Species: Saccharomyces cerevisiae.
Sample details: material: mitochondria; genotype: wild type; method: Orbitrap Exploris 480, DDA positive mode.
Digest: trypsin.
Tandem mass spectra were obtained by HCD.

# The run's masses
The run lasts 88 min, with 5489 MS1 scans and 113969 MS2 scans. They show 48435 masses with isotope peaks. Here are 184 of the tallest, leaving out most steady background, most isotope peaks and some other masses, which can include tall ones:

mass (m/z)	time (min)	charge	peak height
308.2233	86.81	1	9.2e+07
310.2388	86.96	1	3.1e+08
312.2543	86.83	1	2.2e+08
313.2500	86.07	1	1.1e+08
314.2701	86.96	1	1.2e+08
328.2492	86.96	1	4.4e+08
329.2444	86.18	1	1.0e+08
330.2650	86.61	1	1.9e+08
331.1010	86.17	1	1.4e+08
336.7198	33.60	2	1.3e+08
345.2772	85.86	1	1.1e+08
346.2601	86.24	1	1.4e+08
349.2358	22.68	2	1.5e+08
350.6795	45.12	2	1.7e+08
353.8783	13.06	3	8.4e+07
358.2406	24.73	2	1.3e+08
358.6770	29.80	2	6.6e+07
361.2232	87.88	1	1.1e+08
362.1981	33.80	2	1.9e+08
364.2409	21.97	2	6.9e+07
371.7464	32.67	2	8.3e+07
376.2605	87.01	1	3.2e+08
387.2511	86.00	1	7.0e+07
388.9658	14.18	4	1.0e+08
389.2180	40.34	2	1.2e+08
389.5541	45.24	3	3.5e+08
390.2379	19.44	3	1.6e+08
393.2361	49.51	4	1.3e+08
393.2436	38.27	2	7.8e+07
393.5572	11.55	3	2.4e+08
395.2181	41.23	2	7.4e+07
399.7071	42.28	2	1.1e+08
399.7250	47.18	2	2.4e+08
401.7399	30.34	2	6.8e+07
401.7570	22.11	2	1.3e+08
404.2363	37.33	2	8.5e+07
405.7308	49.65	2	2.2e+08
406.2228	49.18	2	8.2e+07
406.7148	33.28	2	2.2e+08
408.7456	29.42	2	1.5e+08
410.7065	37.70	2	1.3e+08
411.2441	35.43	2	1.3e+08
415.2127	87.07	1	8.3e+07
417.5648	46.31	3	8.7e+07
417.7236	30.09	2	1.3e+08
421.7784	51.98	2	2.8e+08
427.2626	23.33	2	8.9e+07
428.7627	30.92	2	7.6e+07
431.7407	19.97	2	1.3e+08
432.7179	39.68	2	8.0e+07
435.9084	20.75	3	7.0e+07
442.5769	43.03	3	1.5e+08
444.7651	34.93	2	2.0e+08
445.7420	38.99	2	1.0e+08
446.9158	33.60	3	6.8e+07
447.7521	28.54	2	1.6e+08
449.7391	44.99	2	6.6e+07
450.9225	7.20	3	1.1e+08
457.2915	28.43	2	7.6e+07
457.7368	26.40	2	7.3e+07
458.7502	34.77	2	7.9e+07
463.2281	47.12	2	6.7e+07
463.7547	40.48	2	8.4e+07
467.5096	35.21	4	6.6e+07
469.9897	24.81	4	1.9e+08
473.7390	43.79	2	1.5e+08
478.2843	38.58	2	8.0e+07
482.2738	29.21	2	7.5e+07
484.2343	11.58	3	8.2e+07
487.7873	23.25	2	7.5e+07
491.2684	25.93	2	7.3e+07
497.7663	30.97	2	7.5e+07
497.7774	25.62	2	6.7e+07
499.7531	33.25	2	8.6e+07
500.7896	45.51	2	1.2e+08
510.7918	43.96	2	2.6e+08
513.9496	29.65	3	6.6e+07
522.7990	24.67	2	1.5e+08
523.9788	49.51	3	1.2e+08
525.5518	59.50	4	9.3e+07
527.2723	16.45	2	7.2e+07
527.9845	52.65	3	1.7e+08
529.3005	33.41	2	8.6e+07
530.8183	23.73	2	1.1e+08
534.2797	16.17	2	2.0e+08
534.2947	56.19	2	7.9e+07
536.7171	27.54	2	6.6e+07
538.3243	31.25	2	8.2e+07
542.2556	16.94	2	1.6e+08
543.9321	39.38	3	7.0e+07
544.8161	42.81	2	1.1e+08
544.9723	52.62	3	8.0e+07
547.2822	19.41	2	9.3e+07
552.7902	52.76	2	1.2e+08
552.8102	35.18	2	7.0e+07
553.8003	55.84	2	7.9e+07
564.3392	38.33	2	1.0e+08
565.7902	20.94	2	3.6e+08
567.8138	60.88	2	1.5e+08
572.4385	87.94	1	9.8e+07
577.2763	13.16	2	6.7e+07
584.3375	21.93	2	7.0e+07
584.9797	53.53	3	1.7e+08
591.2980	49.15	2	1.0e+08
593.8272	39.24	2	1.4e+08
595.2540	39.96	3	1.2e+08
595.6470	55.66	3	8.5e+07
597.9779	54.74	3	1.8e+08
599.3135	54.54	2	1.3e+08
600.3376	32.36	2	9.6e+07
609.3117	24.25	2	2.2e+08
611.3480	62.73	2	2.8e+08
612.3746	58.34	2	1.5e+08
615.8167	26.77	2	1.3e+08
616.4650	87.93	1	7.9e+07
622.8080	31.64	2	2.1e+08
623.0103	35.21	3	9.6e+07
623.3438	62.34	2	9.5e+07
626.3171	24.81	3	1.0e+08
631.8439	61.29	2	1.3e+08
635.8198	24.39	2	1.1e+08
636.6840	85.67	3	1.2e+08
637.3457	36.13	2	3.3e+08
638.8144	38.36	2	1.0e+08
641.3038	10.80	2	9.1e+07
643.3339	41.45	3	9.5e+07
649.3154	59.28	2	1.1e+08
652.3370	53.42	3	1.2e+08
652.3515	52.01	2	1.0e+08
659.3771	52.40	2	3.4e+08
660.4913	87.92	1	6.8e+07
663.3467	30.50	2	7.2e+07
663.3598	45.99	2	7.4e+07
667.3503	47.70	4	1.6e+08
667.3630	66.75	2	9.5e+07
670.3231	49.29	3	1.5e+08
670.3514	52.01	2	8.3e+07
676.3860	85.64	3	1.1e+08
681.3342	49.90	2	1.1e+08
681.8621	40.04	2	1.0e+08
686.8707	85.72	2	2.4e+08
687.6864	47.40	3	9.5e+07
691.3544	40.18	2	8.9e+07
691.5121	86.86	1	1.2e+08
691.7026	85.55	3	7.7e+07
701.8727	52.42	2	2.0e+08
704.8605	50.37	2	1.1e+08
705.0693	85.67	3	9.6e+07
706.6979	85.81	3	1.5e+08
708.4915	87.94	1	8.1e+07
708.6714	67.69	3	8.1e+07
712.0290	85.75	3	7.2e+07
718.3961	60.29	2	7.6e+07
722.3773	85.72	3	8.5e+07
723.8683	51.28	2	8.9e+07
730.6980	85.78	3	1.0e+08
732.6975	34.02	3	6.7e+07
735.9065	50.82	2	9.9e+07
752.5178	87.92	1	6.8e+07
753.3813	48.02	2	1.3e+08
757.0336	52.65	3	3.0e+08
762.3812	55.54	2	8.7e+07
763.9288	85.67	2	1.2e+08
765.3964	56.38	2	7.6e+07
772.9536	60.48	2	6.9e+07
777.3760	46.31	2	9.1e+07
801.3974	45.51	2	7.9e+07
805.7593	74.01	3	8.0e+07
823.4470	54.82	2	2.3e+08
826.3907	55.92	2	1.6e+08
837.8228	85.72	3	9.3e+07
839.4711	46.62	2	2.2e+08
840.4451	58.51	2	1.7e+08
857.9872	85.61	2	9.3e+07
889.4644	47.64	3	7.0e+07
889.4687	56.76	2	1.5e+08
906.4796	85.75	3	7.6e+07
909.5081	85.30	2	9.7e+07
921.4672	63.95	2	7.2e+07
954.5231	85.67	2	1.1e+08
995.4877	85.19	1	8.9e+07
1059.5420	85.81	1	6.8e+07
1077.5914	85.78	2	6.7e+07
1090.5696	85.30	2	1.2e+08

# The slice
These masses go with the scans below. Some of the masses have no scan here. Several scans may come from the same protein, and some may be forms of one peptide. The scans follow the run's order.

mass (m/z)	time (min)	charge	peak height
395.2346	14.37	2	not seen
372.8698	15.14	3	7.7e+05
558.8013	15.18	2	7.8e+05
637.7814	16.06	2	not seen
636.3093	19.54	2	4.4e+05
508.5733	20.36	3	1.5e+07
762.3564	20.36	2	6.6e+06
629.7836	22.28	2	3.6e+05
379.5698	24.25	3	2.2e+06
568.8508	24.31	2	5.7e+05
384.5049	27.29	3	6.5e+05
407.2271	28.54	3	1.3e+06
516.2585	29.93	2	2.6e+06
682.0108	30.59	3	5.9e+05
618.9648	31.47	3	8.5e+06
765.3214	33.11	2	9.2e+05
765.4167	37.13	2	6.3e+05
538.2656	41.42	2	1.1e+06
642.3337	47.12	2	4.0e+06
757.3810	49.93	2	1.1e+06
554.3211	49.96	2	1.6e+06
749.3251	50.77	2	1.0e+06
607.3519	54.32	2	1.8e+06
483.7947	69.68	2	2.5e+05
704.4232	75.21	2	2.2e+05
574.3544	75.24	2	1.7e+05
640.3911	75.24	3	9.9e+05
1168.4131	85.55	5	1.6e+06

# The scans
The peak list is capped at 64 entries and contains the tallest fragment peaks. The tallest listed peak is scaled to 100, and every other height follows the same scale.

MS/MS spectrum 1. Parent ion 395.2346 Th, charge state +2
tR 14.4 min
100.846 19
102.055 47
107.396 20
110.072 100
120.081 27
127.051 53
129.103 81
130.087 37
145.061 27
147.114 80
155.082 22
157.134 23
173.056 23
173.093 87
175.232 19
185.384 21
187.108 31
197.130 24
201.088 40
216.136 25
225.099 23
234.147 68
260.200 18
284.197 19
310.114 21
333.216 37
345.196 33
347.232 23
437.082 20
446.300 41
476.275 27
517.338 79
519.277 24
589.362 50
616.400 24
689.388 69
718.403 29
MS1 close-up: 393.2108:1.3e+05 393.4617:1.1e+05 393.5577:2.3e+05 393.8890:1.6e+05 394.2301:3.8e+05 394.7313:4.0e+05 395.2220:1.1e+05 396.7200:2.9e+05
Best match: unidentified

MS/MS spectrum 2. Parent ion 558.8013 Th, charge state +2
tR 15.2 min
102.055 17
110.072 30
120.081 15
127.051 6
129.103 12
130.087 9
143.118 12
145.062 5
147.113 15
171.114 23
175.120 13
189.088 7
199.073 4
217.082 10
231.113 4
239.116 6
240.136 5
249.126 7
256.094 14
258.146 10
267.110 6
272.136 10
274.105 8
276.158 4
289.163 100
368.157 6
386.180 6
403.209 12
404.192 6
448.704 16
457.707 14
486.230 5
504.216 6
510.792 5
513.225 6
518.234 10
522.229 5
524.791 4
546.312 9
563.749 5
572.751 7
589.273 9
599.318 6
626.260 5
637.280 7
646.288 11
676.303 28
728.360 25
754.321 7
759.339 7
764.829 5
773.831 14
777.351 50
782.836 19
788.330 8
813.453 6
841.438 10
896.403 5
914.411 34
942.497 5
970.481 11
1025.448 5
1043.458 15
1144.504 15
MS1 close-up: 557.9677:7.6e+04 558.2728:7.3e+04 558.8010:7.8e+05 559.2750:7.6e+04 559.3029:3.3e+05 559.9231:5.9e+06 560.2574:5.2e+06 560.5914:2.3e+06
Best match: REAEIELEK
Confidence: 0.90
Not ruled out: none close
Protein: MIOREX complex component 2 (COQ11, Q05892)
Ion assignments:
147.113,y1
276.158,y2
486.230,b4
599.318,b5
728.360,b6
841.438,b7
970.481,b8
129.103,y1-18
130.087,y1-17
258.146,y2-18
813.453,a7
942.497,a8
102.055,immonium E

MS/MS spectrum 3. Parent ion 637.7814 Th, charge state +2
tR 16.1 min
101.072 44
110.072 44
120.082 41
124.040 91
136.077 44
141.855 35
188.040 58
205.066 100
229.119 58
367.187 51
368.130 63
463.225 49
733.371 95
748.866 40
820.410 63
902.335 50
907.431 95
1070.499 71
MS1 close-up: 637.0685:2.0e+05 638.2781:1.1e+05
Best match: GM(+15.99)YSSPPGYGSR
Confidence: 0.90
Not ruled out: none close
Protein: Aspartate aminotransferase, mitochondrial (AAT1, Q01802)
Ion assignments:
733.371,y7
367.187,y7^2
820.410,y8
907.431,y9
1070.499,y10
205.066,b2
368.130,b3
136.077,immonium Y

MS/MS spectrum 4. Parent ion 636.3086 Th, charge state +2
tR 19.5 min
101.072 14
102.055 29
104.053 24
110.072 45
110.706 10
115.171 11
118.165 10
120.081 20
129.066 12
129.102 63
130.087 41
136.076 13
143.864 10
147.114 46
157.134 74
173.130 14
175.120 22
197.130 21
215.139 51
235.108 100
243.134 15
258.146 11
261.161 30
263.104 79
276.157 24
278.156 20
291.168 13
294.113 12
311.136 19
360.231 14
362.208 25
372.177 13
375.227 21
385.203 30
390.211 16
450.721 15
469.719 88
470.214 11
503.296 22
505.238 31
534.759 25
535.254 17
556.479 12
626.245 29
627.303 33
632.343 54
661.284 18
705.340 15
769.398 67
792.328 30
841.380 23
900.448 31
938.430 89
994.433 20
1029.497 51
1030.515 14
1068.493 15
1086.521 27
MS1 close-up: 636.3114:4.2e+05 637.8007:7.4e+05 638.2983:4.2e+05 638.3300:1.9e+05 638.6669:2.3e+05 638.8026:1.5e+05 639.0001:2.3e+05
Best match: EIEMHEINTR
Confidence: 0.99
Not ruled out: none close
Protein: Pentamidine resistance factor, mitochondrial (PNT1, P38969)
Ion assignments:
175.120,y1
390.211,y3
503.296,y4
632.343,y5
769.398,y6
385.203,y6^2
900.448,y7
450.721,y7^2
1029.497,y8
243.134,b2
372.177,b3
102.055,a1
215.139,a2
627.303,prec-18^2
104.053,immonium M
110.072,immonium H

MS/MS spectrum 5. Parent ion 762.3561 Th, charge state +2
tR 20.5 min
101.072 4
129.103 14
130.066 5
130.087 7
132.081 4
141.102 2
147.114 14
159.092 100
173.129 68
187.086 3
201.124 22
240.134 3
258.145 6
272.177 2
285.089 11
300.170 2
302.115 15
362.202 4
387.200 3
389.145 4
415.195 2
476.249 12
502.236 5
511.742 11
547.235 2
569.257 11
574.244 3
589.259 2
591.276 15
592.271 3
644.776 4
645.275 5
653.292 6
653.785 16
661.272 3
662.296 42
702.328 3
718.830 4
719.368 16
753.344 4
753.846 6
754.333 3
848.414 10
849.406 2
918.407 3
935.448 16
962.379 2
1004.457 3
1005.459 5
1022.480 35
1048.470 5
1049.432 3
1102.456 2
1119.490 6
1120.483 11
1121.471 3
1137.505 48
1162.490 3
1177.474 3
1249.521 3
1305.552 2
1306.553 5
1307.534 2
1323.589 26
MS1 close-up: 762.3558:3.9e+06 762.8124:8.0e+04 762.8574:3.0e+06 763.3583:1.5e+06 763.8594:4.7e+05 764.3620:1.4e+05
Best match: SLWDSSEKDNSQK
Confidence: 0.99
Not ruled out: none close
Protein: Succinate dehydrogenase [ubiquinone] cytochrome b small subunit, mitochondrial (SDH4, P37298)
Ion assignments:
147.114,y1
362.202,y3
476.249,y4
591.276,y5
719.368,y6
848.414,y7
935.448,y8
1022.480,y9
511.742,y9^2
1137.505,y10
569.257,y10^2
1323.589,y11
662.296,y11^2
718.830,y12^2
201.124,b2
387.200,b3
502.236,b4
589.259,b5
1048.470,b9
1162.490,b10
1249.521,b11
129.103,y1-18
130.087,y1-17
258.145,y2-17
574.244,y5-17
918.407,y8-17
1004.457,y9-18
1005.459,y9-17
1119.490,y10-18
1120.483,y10-17
1306.553,y11-17
653.292,y11-18^2
653.785,y11-17^2
173.129,a2
753.344,prec-18^2
753.846,prec-17^2
272.177,internal LW-28
300.170,internal LW
302.115,internal WD
389.145,internal WDS
101.072,immonium Q
159.092,immonium W

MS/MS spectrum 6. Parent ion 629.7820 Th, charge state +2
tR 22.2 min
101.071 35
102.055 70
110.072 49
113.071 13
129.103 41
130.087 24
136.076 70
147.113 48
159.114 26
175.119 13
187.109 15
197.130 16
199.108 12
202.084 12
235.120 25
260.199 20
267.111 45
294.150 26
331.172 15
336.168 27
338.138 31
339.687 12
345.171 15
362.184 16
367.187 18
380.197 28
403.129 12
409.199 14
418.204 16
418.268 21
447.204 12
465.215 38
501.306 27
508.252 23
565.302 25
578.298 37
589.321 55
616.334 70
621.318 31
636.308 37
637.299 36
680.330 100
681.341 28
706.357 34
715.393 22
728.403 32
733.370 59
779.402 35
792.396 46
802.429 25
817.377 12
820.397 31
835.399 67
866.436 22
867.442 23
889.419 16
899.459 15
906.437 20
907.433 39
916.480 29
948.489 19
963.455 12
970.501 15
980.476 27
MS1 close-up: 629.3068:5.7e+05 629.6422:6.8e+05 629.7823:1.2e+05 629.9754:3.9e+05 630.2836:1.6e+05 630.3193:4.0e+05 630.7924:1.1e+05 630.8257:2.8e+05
Against scan 3, the neutral mass is about 16.00 Da lighter. The peaks in common include scan 3's y7, y7^2, y8 and y9.
Best match: GMYSSPPGYGSR
Confidence: 0.90
Not ruled out: none close
Protein: Aspartate aminotransferase, mitochondrial (AAT1, Q01802)
Ion assignments:
175.119,y1
636.308,y6
733.370,y7
367.187,y7^2
820.397,y8
907.433,y9
465.215,y4-17
889.419,y9-18
136.076,immonium Y
Probable second peptide in the scan: TPHEIQEANSVDM(+15.99)SALK (3+, m/z 629.31): y1 147.113, b2 199.108, y2 260.199, b3 336.168, y4 418.268, y5 565.302, b5 578.298, y6 680.330, b6 706.357, y7 779.402, b7 835.399, y8 866.436, b8 906.437, y9 980.476

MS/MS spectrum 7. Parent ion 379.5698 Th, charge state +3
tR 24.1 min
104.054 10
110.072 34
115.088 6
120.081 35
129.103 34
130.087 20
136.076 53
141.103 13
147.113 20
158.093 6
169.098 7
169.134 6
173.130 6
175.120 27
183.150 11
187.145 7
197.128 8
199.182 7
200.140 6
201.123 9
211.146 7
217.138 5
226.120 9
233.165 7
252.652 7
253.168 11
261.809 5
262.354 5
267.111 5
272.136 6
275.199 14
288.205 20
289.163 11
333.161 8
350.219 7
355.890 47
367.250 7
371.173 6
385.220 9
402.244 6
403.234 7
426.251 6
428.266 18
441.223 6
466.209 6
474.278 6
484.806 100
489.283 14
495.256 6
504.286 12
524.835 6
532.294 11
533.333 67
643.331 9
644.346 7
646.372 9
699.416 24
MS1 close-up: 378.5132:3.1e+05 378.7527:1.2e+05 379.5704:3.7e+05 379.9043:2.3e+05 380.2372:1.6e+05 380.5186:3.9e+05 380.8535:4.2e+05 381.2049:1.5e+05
Best match: APLRPLSINR
Confidence: 0.99
Not ruled out: none close
Protein: Pentamidine resistance factor, mitochondrial (PNT1, P38969)
Ion assignments:
175.120,y1
289.163,y2
402.244,y3
489.283,y4
699.416,y6
428.266,y7^2
484.806,y8^2
533.333,y9^2
355.890,y9^3
169.098,b2
158.093,y1-17
272.136,y2-17
385.220,y3-17
141.103,a2

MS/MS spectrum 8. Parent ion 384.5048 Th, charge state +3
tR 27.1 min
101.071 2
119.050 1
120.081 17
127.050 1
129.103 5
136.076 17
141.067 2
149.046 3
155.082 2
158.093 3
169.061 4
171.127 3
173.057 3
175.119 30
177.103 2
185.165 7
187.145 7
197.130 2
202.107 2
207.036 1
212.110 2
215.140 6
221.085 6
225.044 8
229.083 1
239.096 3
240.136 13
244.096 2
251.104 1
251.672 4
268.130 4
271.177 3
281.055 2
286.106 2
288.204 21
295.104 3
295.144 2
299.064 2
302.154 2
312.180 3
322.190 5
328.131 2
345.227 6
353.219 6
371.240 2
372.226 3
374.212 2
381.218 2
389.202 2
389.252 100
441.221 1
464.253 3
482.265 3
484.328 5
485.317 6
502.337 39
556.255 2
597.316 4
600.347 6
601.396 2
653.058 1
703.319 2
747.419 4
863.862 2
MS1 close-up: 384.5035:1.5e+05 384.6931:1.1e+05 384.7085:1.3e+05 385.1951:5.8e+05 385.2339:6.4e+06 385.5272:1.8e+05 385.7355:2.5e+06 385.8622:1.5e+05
Best match: PGFM(+15.99)FDEHR
Confidence: 0.90
Not ruled out: none close
Protein: MIOREX complex component 2 (COQ11, Q05892)
Ion assignments:
175.119,y1
312.180,y2
441.221,y3
556.255,y4
703.319,y5
155.082,b2
302.154,b3
158.093,y1-17
212.110,y3-18^2
120.081,immonium F

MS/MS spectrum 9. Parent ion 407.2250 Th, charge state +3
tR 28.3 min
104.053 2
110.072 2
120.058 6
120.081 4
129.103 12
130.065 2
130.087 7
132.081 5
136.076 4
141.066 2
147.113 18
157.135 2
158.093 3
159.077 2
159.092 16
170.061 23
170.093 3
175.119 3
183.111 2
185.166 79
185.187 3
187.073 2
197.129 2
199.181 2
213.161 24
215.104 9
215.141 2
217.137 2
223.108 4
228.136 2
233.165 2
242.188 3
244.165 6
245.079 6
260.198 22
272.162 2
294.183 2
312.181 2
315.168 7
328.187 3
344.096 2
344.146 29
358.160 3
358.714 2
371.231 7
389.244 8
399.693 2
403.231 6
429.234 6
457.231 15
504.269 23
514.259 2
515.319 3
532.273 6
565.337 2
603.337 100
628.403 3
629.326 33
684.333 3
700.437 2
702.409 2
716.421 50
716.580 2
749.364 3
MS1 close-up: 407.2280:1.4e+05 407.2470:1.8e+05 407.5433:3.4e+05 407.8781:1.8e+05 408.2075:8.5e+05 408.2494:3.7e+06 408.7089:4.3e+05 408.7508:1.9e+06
Best match: unidentified

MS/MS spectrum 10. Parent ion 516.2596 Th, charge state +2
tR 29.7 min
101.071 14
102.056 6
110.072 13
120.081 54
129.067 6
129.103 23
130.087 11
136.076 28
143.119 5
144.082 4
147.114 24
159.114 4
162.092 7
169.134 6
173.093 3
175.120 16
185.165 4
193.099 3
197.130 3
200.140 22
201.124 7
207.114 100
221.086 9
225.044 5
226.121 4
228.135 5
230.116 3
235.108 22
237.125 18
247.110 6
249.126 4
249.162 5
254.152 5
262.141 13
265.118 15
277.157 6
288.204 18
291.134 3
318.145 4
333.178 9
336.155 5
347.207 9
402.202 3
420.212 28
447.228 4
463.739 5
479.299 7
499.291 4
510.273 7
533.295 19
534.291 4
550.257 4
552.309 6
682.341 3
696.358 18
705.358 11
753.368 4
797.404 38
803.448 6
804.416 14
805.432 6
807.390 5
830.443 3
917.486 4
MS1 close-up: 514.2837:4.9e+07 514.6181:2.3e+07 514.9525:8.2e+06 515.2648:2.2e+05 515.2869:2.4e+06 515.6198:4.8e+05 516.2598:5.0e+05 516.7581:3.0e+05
Best match: SFTYISADK
Confidence: 0.99
Not ruled out: none close
Protein: MIOREX complex component 2 (COQ11, Q05892)
Ion assignments:
147.114,y1
262.141,y2
333.178,y3
420.212,y4
533.295,y5
696.358,y6
797.404,y7
235.108,b2
336.155,b3
129.103,y1-18
130.087,y1-17
402.202,y4-18
463.739,y8-18^2
318.145,b3-18
207.114,a2
201.124,internal IS
237.125,internal TY-28
247.110,internal TY-18
249.126,internal FT
249.162,internal YI-28
265.118,internal TY
277.157,internal YI
120.081,immonium F
136.076,immonium Y

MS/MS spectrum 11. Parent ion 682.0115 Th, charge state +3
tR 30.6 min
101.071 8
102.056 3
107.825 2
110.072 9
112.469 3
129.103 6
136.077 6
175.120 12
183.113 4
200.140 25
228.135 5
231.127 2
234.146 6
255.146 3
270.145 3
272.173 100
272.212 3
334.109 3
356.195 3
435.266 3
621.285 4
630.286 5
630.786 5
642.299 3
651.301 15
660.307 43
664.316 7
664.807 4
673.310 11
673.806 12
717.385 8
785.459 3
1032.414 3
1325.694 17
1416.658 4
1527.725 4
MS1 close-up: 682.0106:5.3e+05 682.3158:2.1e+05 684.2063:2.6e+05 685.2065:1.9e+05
Best match: NLQSSYHAYGHSIVVDPR with an M+1 precursor
Confidence: 0.90
Not ruled out: none close
Protein: Omega-amidase NIT3 (NIT3, P49954)
Ion assignments:
175.120,y1
272.173,y2
785.459,y7
228.135,b2
356.195,b3
673.310,b12^2
255.146,y2-17
200.140,a2
101.071,immonium Q
110.072,immonium H
136.077,immonium Y
673.806,b12^2 13C

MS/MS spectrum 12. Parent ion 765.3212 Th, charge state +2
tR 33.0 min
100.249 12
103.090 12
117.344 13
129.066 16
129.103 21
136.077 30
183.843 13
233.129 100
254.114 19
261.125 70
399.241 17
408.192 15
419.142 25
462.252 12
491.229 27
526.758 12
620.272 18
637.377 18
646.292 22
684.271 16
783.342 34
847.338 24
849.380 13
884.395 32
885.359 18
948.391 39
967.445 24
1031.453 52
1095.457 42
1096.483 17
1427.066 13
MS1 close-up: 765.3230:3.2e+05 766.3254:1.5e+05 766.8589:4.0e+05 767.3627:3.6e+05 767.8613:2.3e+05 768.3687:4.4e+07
Best match: SSPYFTYEM(+15.99)M(+15.99)NK
Confidence: 0.90
Not ruled out: none close
Protein: MIOREX complex component 2 (COQ11, Q05892)
Ion assignments:
408.192,y3
684.271,y5
847.338,y6
948.391,y7
1095.457,y8
129.103,y1-18
491.229,y4-64
620.272,y5-64
783.342,y6-64
1031.453,y8-64
254.114,b3-18
136.077,immonium Y

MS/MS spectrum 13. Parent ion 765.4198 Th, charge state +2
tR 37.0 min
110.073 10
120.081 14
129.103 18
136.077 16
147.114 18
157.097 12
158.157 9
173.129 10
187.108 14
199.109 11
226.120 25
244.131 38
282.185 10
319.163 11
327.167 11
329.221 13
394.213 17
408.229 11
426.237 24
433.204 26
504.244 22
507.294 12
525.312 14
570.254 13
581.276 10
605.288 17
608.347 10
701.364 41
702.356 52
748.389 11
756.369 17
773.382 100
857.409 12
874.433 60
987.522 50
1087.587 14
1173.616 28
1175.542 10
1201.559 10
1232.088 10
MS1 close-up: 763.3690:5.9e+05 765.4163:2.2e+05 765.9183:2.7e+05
Best match: VGSLSVITPATANN(+0.98)GK
Confidence: 0.90
Not ruled out: none close
Protein: Aspartate aminotransferase, mitochondrial (AAT1, Q01802)
Ion assignments:
147.114,y1
319.163,y3
433.204,y4
504.244,y5
605.288,y6
773.382,y8
874.433,y9
987.522,y10
1173.616,y12
157.097,b2
244.131,b3
187.108,y2-17
857.409,y9-17
226.120,b3-18
426.237,b5-18
525.312,b6-18
129.103,a2
199.109,internal TP
570.254,internal PATANN(+0.98)

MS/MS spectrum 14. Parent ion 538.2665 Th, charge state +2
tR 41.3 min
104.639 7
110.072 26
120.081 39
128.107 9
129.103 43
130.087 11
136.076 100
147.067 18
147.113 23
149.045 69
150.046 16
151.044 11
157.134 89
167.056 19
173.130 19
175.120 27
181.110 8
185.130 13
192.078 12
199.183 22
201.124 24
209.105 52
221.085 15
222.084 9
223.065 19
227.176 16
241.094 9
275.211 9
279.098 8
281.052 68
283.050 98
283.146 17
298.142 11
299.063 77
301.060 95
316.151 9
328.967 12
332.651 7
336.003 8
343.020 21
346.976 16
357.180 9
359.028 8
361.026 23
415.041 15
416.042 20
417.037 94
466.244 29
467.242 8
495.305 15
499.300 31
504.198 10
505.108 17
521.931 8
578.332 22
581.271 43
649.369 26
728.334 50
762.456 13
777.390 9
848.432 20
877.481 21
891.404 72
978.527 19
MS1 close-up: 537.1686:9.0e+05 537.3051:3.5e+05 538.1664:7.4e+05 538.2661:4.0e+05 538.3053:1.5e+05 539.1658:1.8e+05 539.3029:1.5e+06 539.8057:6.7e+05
Best match: AIYFDYQR
Confidence: 0.98
Not ruled out: none close
Protein: Mitochondrial import receptor subunit TOM20 (TOM20, P35180)
Ion assignments:
175.120,y1
466.244,y3
581.271,y4
728.334,y5
891.404,y6
185.130,b2
157.134,a2
120.081,immonium F
136.076,immonium Y

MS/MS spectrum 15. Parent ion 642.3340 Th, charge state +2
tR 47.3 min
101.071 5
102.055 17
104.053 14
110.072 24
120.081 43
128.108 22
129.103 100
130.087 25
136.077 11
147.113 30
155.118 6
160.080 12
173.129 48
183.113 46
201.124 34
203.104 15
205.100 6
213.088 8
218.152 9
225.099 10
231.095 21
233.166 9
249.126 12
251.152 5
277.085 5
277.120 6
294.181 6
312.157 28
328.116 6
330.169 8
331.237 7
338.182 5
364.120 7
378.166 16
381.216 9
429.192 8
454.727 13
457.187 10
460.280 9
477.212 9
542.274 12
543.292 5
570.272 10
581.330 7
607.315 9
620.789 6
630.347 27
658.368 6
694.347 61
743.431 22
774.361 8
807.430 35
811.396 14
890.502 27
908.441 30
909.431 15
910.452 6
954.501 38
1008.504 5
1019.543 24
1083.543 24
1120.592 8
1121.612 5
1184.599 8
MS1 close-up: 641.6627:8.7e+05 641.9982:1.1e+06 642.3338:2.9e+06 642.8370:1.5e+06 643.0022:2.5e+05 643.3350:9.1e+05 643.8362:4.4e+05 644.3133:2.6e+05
Best match: VTEFLSM(+15.99)ELAK
Confidence: 0.99
Not ruled out: none close
Protein: Mitochondrial import receptor subunit TOM20 (TOM20, P35180)
Ion assignments:
147.113,y1
218.152,y2
331.237,y3
460.280,y4
607.315,y5
694.347,y6
807.430,y7
954.501,y8
1083.543,y9
542.274,y9^2
1184.599,y10
201.124,b2
330.169,b3
129.103,y1-18
130.087,y1-17
630.347,y6-64
743.431,y7-64
890.502,y8-64
1019.543,y9-64
1120.592,y10-64
183.113,b2-18
312.157,b3-18
173.129,a2
249.126,internal EF-28
277.085,internal M(+15.99)E
277.120,internal EF
364.120,internal SM(+15.99)E
378.166,internal TEF
102.055,immonium E
104.053,immonium M
120.081,immonium F

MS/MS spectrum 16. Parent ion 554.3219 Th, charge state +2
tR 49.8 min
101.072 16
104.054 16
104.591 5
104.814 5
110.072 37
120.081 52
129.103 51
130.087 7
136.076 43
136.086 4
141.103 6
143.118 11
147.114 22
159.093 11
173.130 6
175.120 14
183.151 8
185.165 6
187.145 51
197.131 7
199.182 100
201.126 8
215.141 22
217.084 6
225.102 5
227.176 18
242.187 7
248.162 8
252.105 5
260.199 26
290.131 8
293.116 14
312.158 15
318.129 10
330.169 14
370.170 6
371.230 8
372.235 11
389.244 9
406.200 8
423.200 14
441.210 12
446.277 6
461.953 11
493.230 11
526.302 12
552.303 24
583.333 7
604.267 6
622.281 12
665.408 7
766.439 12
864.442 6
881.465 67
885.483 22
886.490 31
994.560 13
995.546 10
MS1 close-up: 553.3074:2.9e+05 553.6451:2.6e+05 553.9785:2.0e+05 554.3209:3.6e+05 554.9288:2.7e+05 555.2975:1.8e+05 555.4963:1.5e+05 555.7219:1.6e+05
Best match: IIDTIYELK
Confidence: 0.99
Not ruled out: none close
Protein: Aspartate aminotransferase, mitochondrial (AAT1, Q01802)
Ion assignments:
147.114,y1
260.199,y2
389.244,y3
552.303,y4
766.439,y6
881.465,y7
994.560,y8
227.176,b2
129.103,y1-18
130.087,y1-17
242.187,y2-18
371.230,y3-18
864.442,y7-17
199.182,a2
312.158,internal IDT-18
330.169,internal IDT
406.200,internal IYE
493.230,internal DTIY
136.076,immonium Y

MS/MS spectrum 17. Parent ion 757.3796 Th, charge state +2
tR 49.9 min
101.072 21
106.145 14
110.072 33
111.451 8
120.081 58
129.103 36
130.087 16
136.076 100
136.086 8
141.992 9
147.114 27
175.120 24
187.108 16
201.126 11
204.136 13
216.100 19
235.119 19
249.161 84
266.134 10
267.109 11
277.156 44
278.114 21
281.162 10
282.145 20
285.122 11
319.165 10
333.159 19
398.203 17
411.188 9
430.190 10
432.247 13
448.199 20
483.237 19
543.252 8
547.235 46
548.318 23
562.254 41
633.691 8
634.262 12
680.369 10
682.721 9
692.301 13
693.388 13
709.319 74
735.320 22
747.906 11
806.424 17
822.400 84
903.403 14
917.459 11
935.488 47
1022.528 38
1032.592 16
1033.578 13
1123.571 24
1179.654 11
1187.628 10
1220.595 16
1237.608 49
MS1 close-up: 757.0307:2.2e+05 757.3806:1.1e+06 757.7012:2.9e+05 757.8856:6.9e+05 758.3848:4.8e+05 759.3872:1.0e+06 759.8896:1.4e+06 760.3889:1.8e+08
Best match: IYNTSIIFNEDGK
Confidence: 0.90
Not ruled out: none close
Protein: Omega-amidase NIT3 (NIT3, P49954)
Ion assignments:
147.114,y1
204.136,y2
319.165,y3
448.199,y4
562.254,y5
709.319,y6
822.400,y7
935.488,y8
1022.528,y9
1123.571,y10
1237.608,y11
277.156,b2
129.103,y1-18
130.087,y1-17
187.108,y2-17
430.190,y4-18
692.301,y6-17
917.459,y8-18
1220.595,y11-17
249.161,a2
201.126,internal SI
216.100,internal NT
278.114,internal YN
120.081,immonium F
136.076,immonium Y

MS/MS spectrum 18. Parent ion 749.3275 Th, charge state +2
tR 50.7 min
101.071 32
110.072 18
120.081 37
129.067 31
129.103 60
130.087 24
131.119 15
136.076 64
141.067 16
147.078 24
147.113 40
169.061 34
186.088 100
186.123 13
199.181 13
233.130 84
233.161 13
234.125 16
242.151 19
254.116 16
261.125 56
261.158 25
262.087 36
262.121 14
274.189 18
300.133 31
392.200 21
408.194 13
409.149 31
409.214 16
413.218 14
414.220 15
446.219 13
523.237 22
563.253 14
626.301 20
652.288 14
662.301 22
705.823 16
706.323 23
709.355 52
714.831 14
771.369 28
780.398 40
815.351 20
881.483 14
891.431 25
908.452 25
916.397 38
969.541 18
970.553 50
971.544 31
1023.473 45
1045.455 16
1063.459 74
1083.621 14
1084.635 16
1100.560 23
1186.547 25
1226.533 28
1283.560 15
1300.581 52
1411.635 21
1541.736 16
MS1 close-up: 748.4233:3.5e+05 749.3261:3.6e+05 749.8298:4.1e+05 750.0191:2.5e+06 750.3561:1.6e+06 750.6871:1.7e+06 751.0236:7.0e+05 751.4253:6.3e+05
Compared with scan 12, this peptide measures about 31.99 Da lighter. Moved by the same mass: scan 12's y5 to 652.288, y6 to 815.351, y7 to 916.397, y8 to 1063.459.
Best match: SSPYFTYEMMNK
Confidence: 0.99
Not ruled out: none close
Protein: MIOREX complex component 2 (COQ11, Q05892)
Ion assignments:
147.113,y1
261.158,y2
392.200,y3
523.237,y4
652.288,y5
815.351,y6
916.397,y7
1063.459,y8
1226.533,y9
662.301,y10^2
705.823,y11^2
129.103,y1-18
130.087,y1-17
1045.455,y8-18
254.116,b3-18
147.078,a2
408.194,internal PYF
120.081,immonium F
136.076,immonium Y
706.323,y11^2 13C

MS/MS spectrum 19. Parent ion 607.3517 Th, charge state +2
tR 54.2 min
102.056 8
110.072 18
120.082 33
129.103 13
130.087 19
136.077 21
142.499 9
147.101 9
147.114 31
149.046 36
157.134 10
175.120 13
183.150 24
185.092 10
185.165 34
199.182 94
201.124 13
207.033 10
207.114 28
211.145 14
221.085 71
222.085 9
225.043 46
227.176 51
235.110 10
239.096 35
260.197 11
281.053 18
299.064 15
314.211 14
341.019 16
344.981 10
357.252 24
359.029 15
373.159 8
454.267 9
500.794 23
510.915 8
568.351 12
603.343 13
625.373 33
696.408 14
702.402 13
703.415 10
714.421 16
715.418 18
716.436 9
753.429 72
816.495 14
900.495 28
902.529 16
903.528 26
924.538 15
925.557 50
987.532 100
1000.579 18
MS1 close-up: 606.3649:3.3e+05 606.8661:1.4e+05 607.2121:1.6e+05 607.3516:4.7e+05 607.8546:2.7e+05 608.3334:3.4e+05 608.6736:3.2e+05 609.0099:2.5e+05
Best match: LLSFGAGPNPLK
Confidence: 0.99
Not ruled out: none close
Protein: MIOREX complex component 2 (COQ11, Q05892)
Ion assignments:
147.114,y1
260.197,y2
357.252,y3
568.351,y5
625.373,y6
696.408,y7
753.429,y8
900.495,y9
987.532,y10
227.176,b2
314.211,b3
129.103,y1-18
130.087,y1-17
454.267,y4-17
199.182,a2
183.150,internal PL-28
201.124,internal LS
207.114,internal SF-28
211.145,internal PL
235.110,internal SF
120.082,immonium F

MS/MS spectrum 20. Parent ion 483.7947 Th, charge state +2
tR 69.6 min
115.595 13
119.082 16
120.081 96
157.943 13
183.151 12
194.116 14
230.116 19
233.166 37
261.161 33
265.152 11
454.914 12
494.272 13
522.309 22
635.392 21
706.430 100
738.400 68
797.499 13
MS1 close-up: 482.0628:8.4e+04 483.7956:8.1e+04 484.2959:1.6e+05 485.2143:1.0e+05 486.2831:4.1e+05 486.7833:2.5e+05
Best match: FLALFISR
Confidence: 0.90
Not ruled out: none close
Protein: Aspartate aminotransferase, mitochondrial (AAT1, Q01802)
Ion assignments:
522.309,y4
635.392,y5
706.430,y6
261.161,b2
233.166,a2
120.081,immonium F

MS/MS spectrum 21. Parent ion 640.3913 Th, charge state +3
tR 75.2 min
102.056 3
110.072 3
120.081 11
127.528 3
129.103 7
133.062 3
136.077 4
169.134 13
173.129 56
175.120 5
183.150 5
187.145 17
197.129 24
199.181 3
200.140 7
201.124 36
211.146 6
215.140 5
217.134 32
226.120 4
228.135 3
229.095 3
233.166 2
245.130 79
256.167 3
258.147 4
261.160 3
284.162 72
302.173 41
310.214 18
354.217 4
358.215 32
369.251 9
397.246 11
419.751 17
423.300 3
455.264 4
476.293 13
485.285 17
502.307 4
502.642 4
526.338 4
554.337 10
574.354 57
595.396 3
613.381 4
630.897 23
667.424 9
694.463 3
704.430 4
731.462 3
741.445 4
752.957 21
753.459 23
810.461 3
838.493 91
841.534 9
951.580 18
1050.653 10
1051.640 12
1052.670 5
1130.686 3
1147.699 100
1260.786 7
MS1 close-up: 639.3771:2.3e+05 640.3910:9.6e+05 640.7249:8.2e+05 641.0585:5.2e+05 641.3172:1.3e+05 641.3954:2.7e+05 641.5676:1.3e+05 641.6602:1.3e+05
Best match: SLTIPFLPVLPQKPGGVR
Confidence: 0.99
Not ruled out: none close
Protein: Succinate dehydrogenase [ubiquinone] cytochrome b small subunit, mitochondrial (SDH4, P37298)
Ion assignments:
175.120,y1
485.285,y5
613.381,y6
741.445,y7
838.493,y8
419.751,y8^2
951.580,y9
476.293,y9^2
1050.653,y10
1147.699,y11
574.354,y11^2
1260.786,y12
630.897,y12^2
704.430,y13^2
752.957,y14^2
201.124,b2
302.173,b3
284.162,b3-18
397.246,b4-18
173.129,a2
169.134,internal PV-28
183.150,internal IP-28
187.145,internal LT-28
197.129,internal PV
211.146,internal IP
215.140,internal LT
217.134,internal PF-28
226.120,internal PQ
233.166,internal FL-28
245.130,internal PF
261.160,internal FL
310.214,internal LPV
354.217,internal PQK
358.215,internal IPF
423.300,internal LPVL
455.264,internal PFLP
554.337,internal PFLPV
667.424,internal PFLPVL
120.081,immonium F
753.459,y14^2 13C

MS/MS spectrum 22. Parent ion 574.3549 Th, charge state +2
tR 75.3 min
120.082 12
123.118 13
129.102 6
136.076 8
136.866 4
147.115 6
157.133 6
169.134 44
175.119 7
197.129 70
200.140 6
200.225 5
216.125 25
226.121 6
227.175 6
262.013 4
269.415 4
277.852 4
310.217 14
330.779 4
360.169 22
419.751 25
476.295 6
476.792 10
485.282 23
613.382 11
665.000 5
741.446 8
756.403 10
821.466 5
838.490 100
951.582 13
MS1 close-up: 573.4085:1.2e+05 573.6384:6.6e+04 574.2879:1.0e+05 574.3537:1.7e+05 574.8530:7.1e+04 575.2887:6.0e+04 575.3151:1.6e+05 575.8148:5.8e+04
Relative to scan 21, the neutral mass is about 771.46 Da lighter. The two peak together, so the shorter may have broken off the longer in the ion source. Recurring here: scan 21's y1, y5, y6, y7, y8, y8^2, y9 and y9^2.
Best match: PVLPQKPGGVR
Confidence: 0.99
Not ruled out: none close
Protein: Succinate dehydrogenase [ubiquinone] cytochrome b small subunit, mitochondrial (SDH4, P37298)
Ion assignments:
175.119,y1
485.282,y5
613.382,y6
741.446,y7
838.490,y8
419.751,y8^2
951.582,y9
476.295,y9^2
197.129,b2
310.217,b3
821.466,y8-17
169.134,a2
226.121,internal PQ

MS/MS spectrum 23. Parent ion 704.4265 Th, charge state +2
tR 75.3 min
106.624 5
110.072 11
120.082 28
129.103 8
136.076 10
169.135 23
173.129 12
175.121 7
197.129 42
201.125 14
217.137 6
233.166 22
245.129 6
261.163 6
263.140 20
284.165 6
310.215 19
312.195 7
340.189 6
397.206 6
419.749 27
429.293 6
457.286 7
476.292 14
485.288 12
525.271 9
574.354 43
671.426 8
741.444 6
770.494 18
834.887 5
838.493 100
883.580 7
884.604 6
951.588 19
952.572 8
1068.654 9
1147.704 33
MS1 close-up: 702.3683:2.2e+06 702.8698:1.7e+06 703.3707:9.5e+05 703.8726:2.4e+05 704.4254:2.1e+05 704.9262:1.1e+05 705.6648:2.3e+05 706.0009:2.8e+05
Against scan 22, the neutral mass is about 260.14 Da heavier. The two peak together, so the shorter may have broken off the longer in the ion source. Shared peaks include scan 22's y1, y5, y7, y8, y8^2, y9 and y9^2.
Best match: FLPVLPQKPGGVR
Confidence: 0.90
Not ruled out: none close
Protein: Succinate dehydrogenase [ubiquinone] cytochrome b small subunit, mitochondrial (SDH4, P37298)
Ion assignments:
175.121,y1
485.288,y5
741.444,y7
838.493,y8
419.749,y8^2
951.588,y9
476.292,y9^2
1147.704,y11
574.354,y11^2
261.163,b2
457.286,b4
233.166,a2
429.293,a4
169.135,internal PV-28
197.129,internal PV
310.215,internal LPV
120.082,immonium F

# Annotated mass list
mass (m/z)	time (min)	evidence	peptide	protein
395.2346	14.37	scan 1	unknown	-
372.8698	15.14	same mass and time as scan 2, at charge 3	REAEIELEK	COQ11
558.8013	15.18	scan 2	REAEIELEK	COQ11
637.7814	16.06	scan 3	GM(+15.99)YSSPPGYGSR	AAT1
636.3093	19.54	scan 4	EIEMHEINTR	PNT1
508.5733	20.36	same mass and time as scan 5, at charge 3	SLWDSSEKDNSQK	SDH4
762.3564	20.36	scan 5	SLWDSSEKDNSQK	SDH4
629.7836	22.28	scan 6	GMYSSPPGYGSR	AAT1
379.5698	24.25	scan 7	APLRPLSINR	PNT1
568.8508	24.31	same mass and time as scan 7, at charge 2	APLRPLSINR	PNT1
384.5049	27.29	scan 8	PGFM(+15.99)FDEHR	COQ11
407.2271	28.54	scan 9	unknown	-
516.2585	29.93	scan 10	SFTYISADK	COQ11
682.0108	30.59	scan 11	NLQSSYHAYGHSIVVDPR with an M+1 precursor	NIT3
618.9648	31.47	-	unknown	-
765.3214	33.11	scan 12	SSPYFTYEM(+15.99)M(+15.99)NK	COQ11
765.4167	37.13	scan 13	VGSLSVITPATANN(+0.98)GK	AAT1
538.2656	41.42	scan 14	AIYFDYQR	TOM20
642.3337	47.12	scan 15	VTEFLSM(+15.99)ELAK	TOM20
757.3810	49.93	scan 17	IYNTSIIFNEDGK	NIT3
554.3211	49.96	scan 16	IIDTIYELK	AAT1
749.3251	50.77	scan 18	SSPYFTYEMMNK	COQ11
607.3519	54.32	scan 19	LLSFGAGPNPLK	COQ11
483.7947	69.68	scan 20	FLALFISR	AAT1
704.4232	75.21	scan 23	FLPVLPQKPGGVR	SDH4
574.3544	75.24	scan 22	PVLPQKPGGVR	SDH4
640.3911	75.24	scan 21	SLTIPFLPVLPQKPGGVR	SDH4
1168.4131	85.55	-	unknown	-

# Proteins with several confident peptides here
- Scans 2, 8, 10, 12, 18 and 19: 5 peptides of MIOREX complex component 2 (COQ11, Q05892). These scans cover residues 105-116, 118-129, 158-166, 180-188 and 200-208 of its 277 residues.
- Scans 3, 6, 13, 16 and 20: 4 peptides of Aspartate aminotransferase, mitochondrial (AAT1, Q01802). These scans cover residues 139-146, 230-238, 295-310 and 334-345 of its 451 residues.
- Scans 4 and 7: 2 peptides of Pentamidine resistance factor, mitochondrial (PNT1, P38969). These scans cover residues 151-160 and 174-183 of its 423 residues.
- Scans 5, 21, 22 and 23: 4 peptides of Succinate dehydrogenase [ubiquinone] cytochrome b small subunit, mitochondrial (SDH4, P37298). These scans cover residues 31-48 and 164-176 of its 181 residues.
- Scans 11 and 17: 2 peptides of Omega-amidase NIT3 (NIT3, P49954). These scans cover residues 109-121 and 227-244 of its 291 residues.
- Scans 14 and 15: 2 peptides of Mitochondrial import receptor subunit TOM20 (TOM20, P35180). These scans cover residues 26-33 and 69-79 of its 183 residues.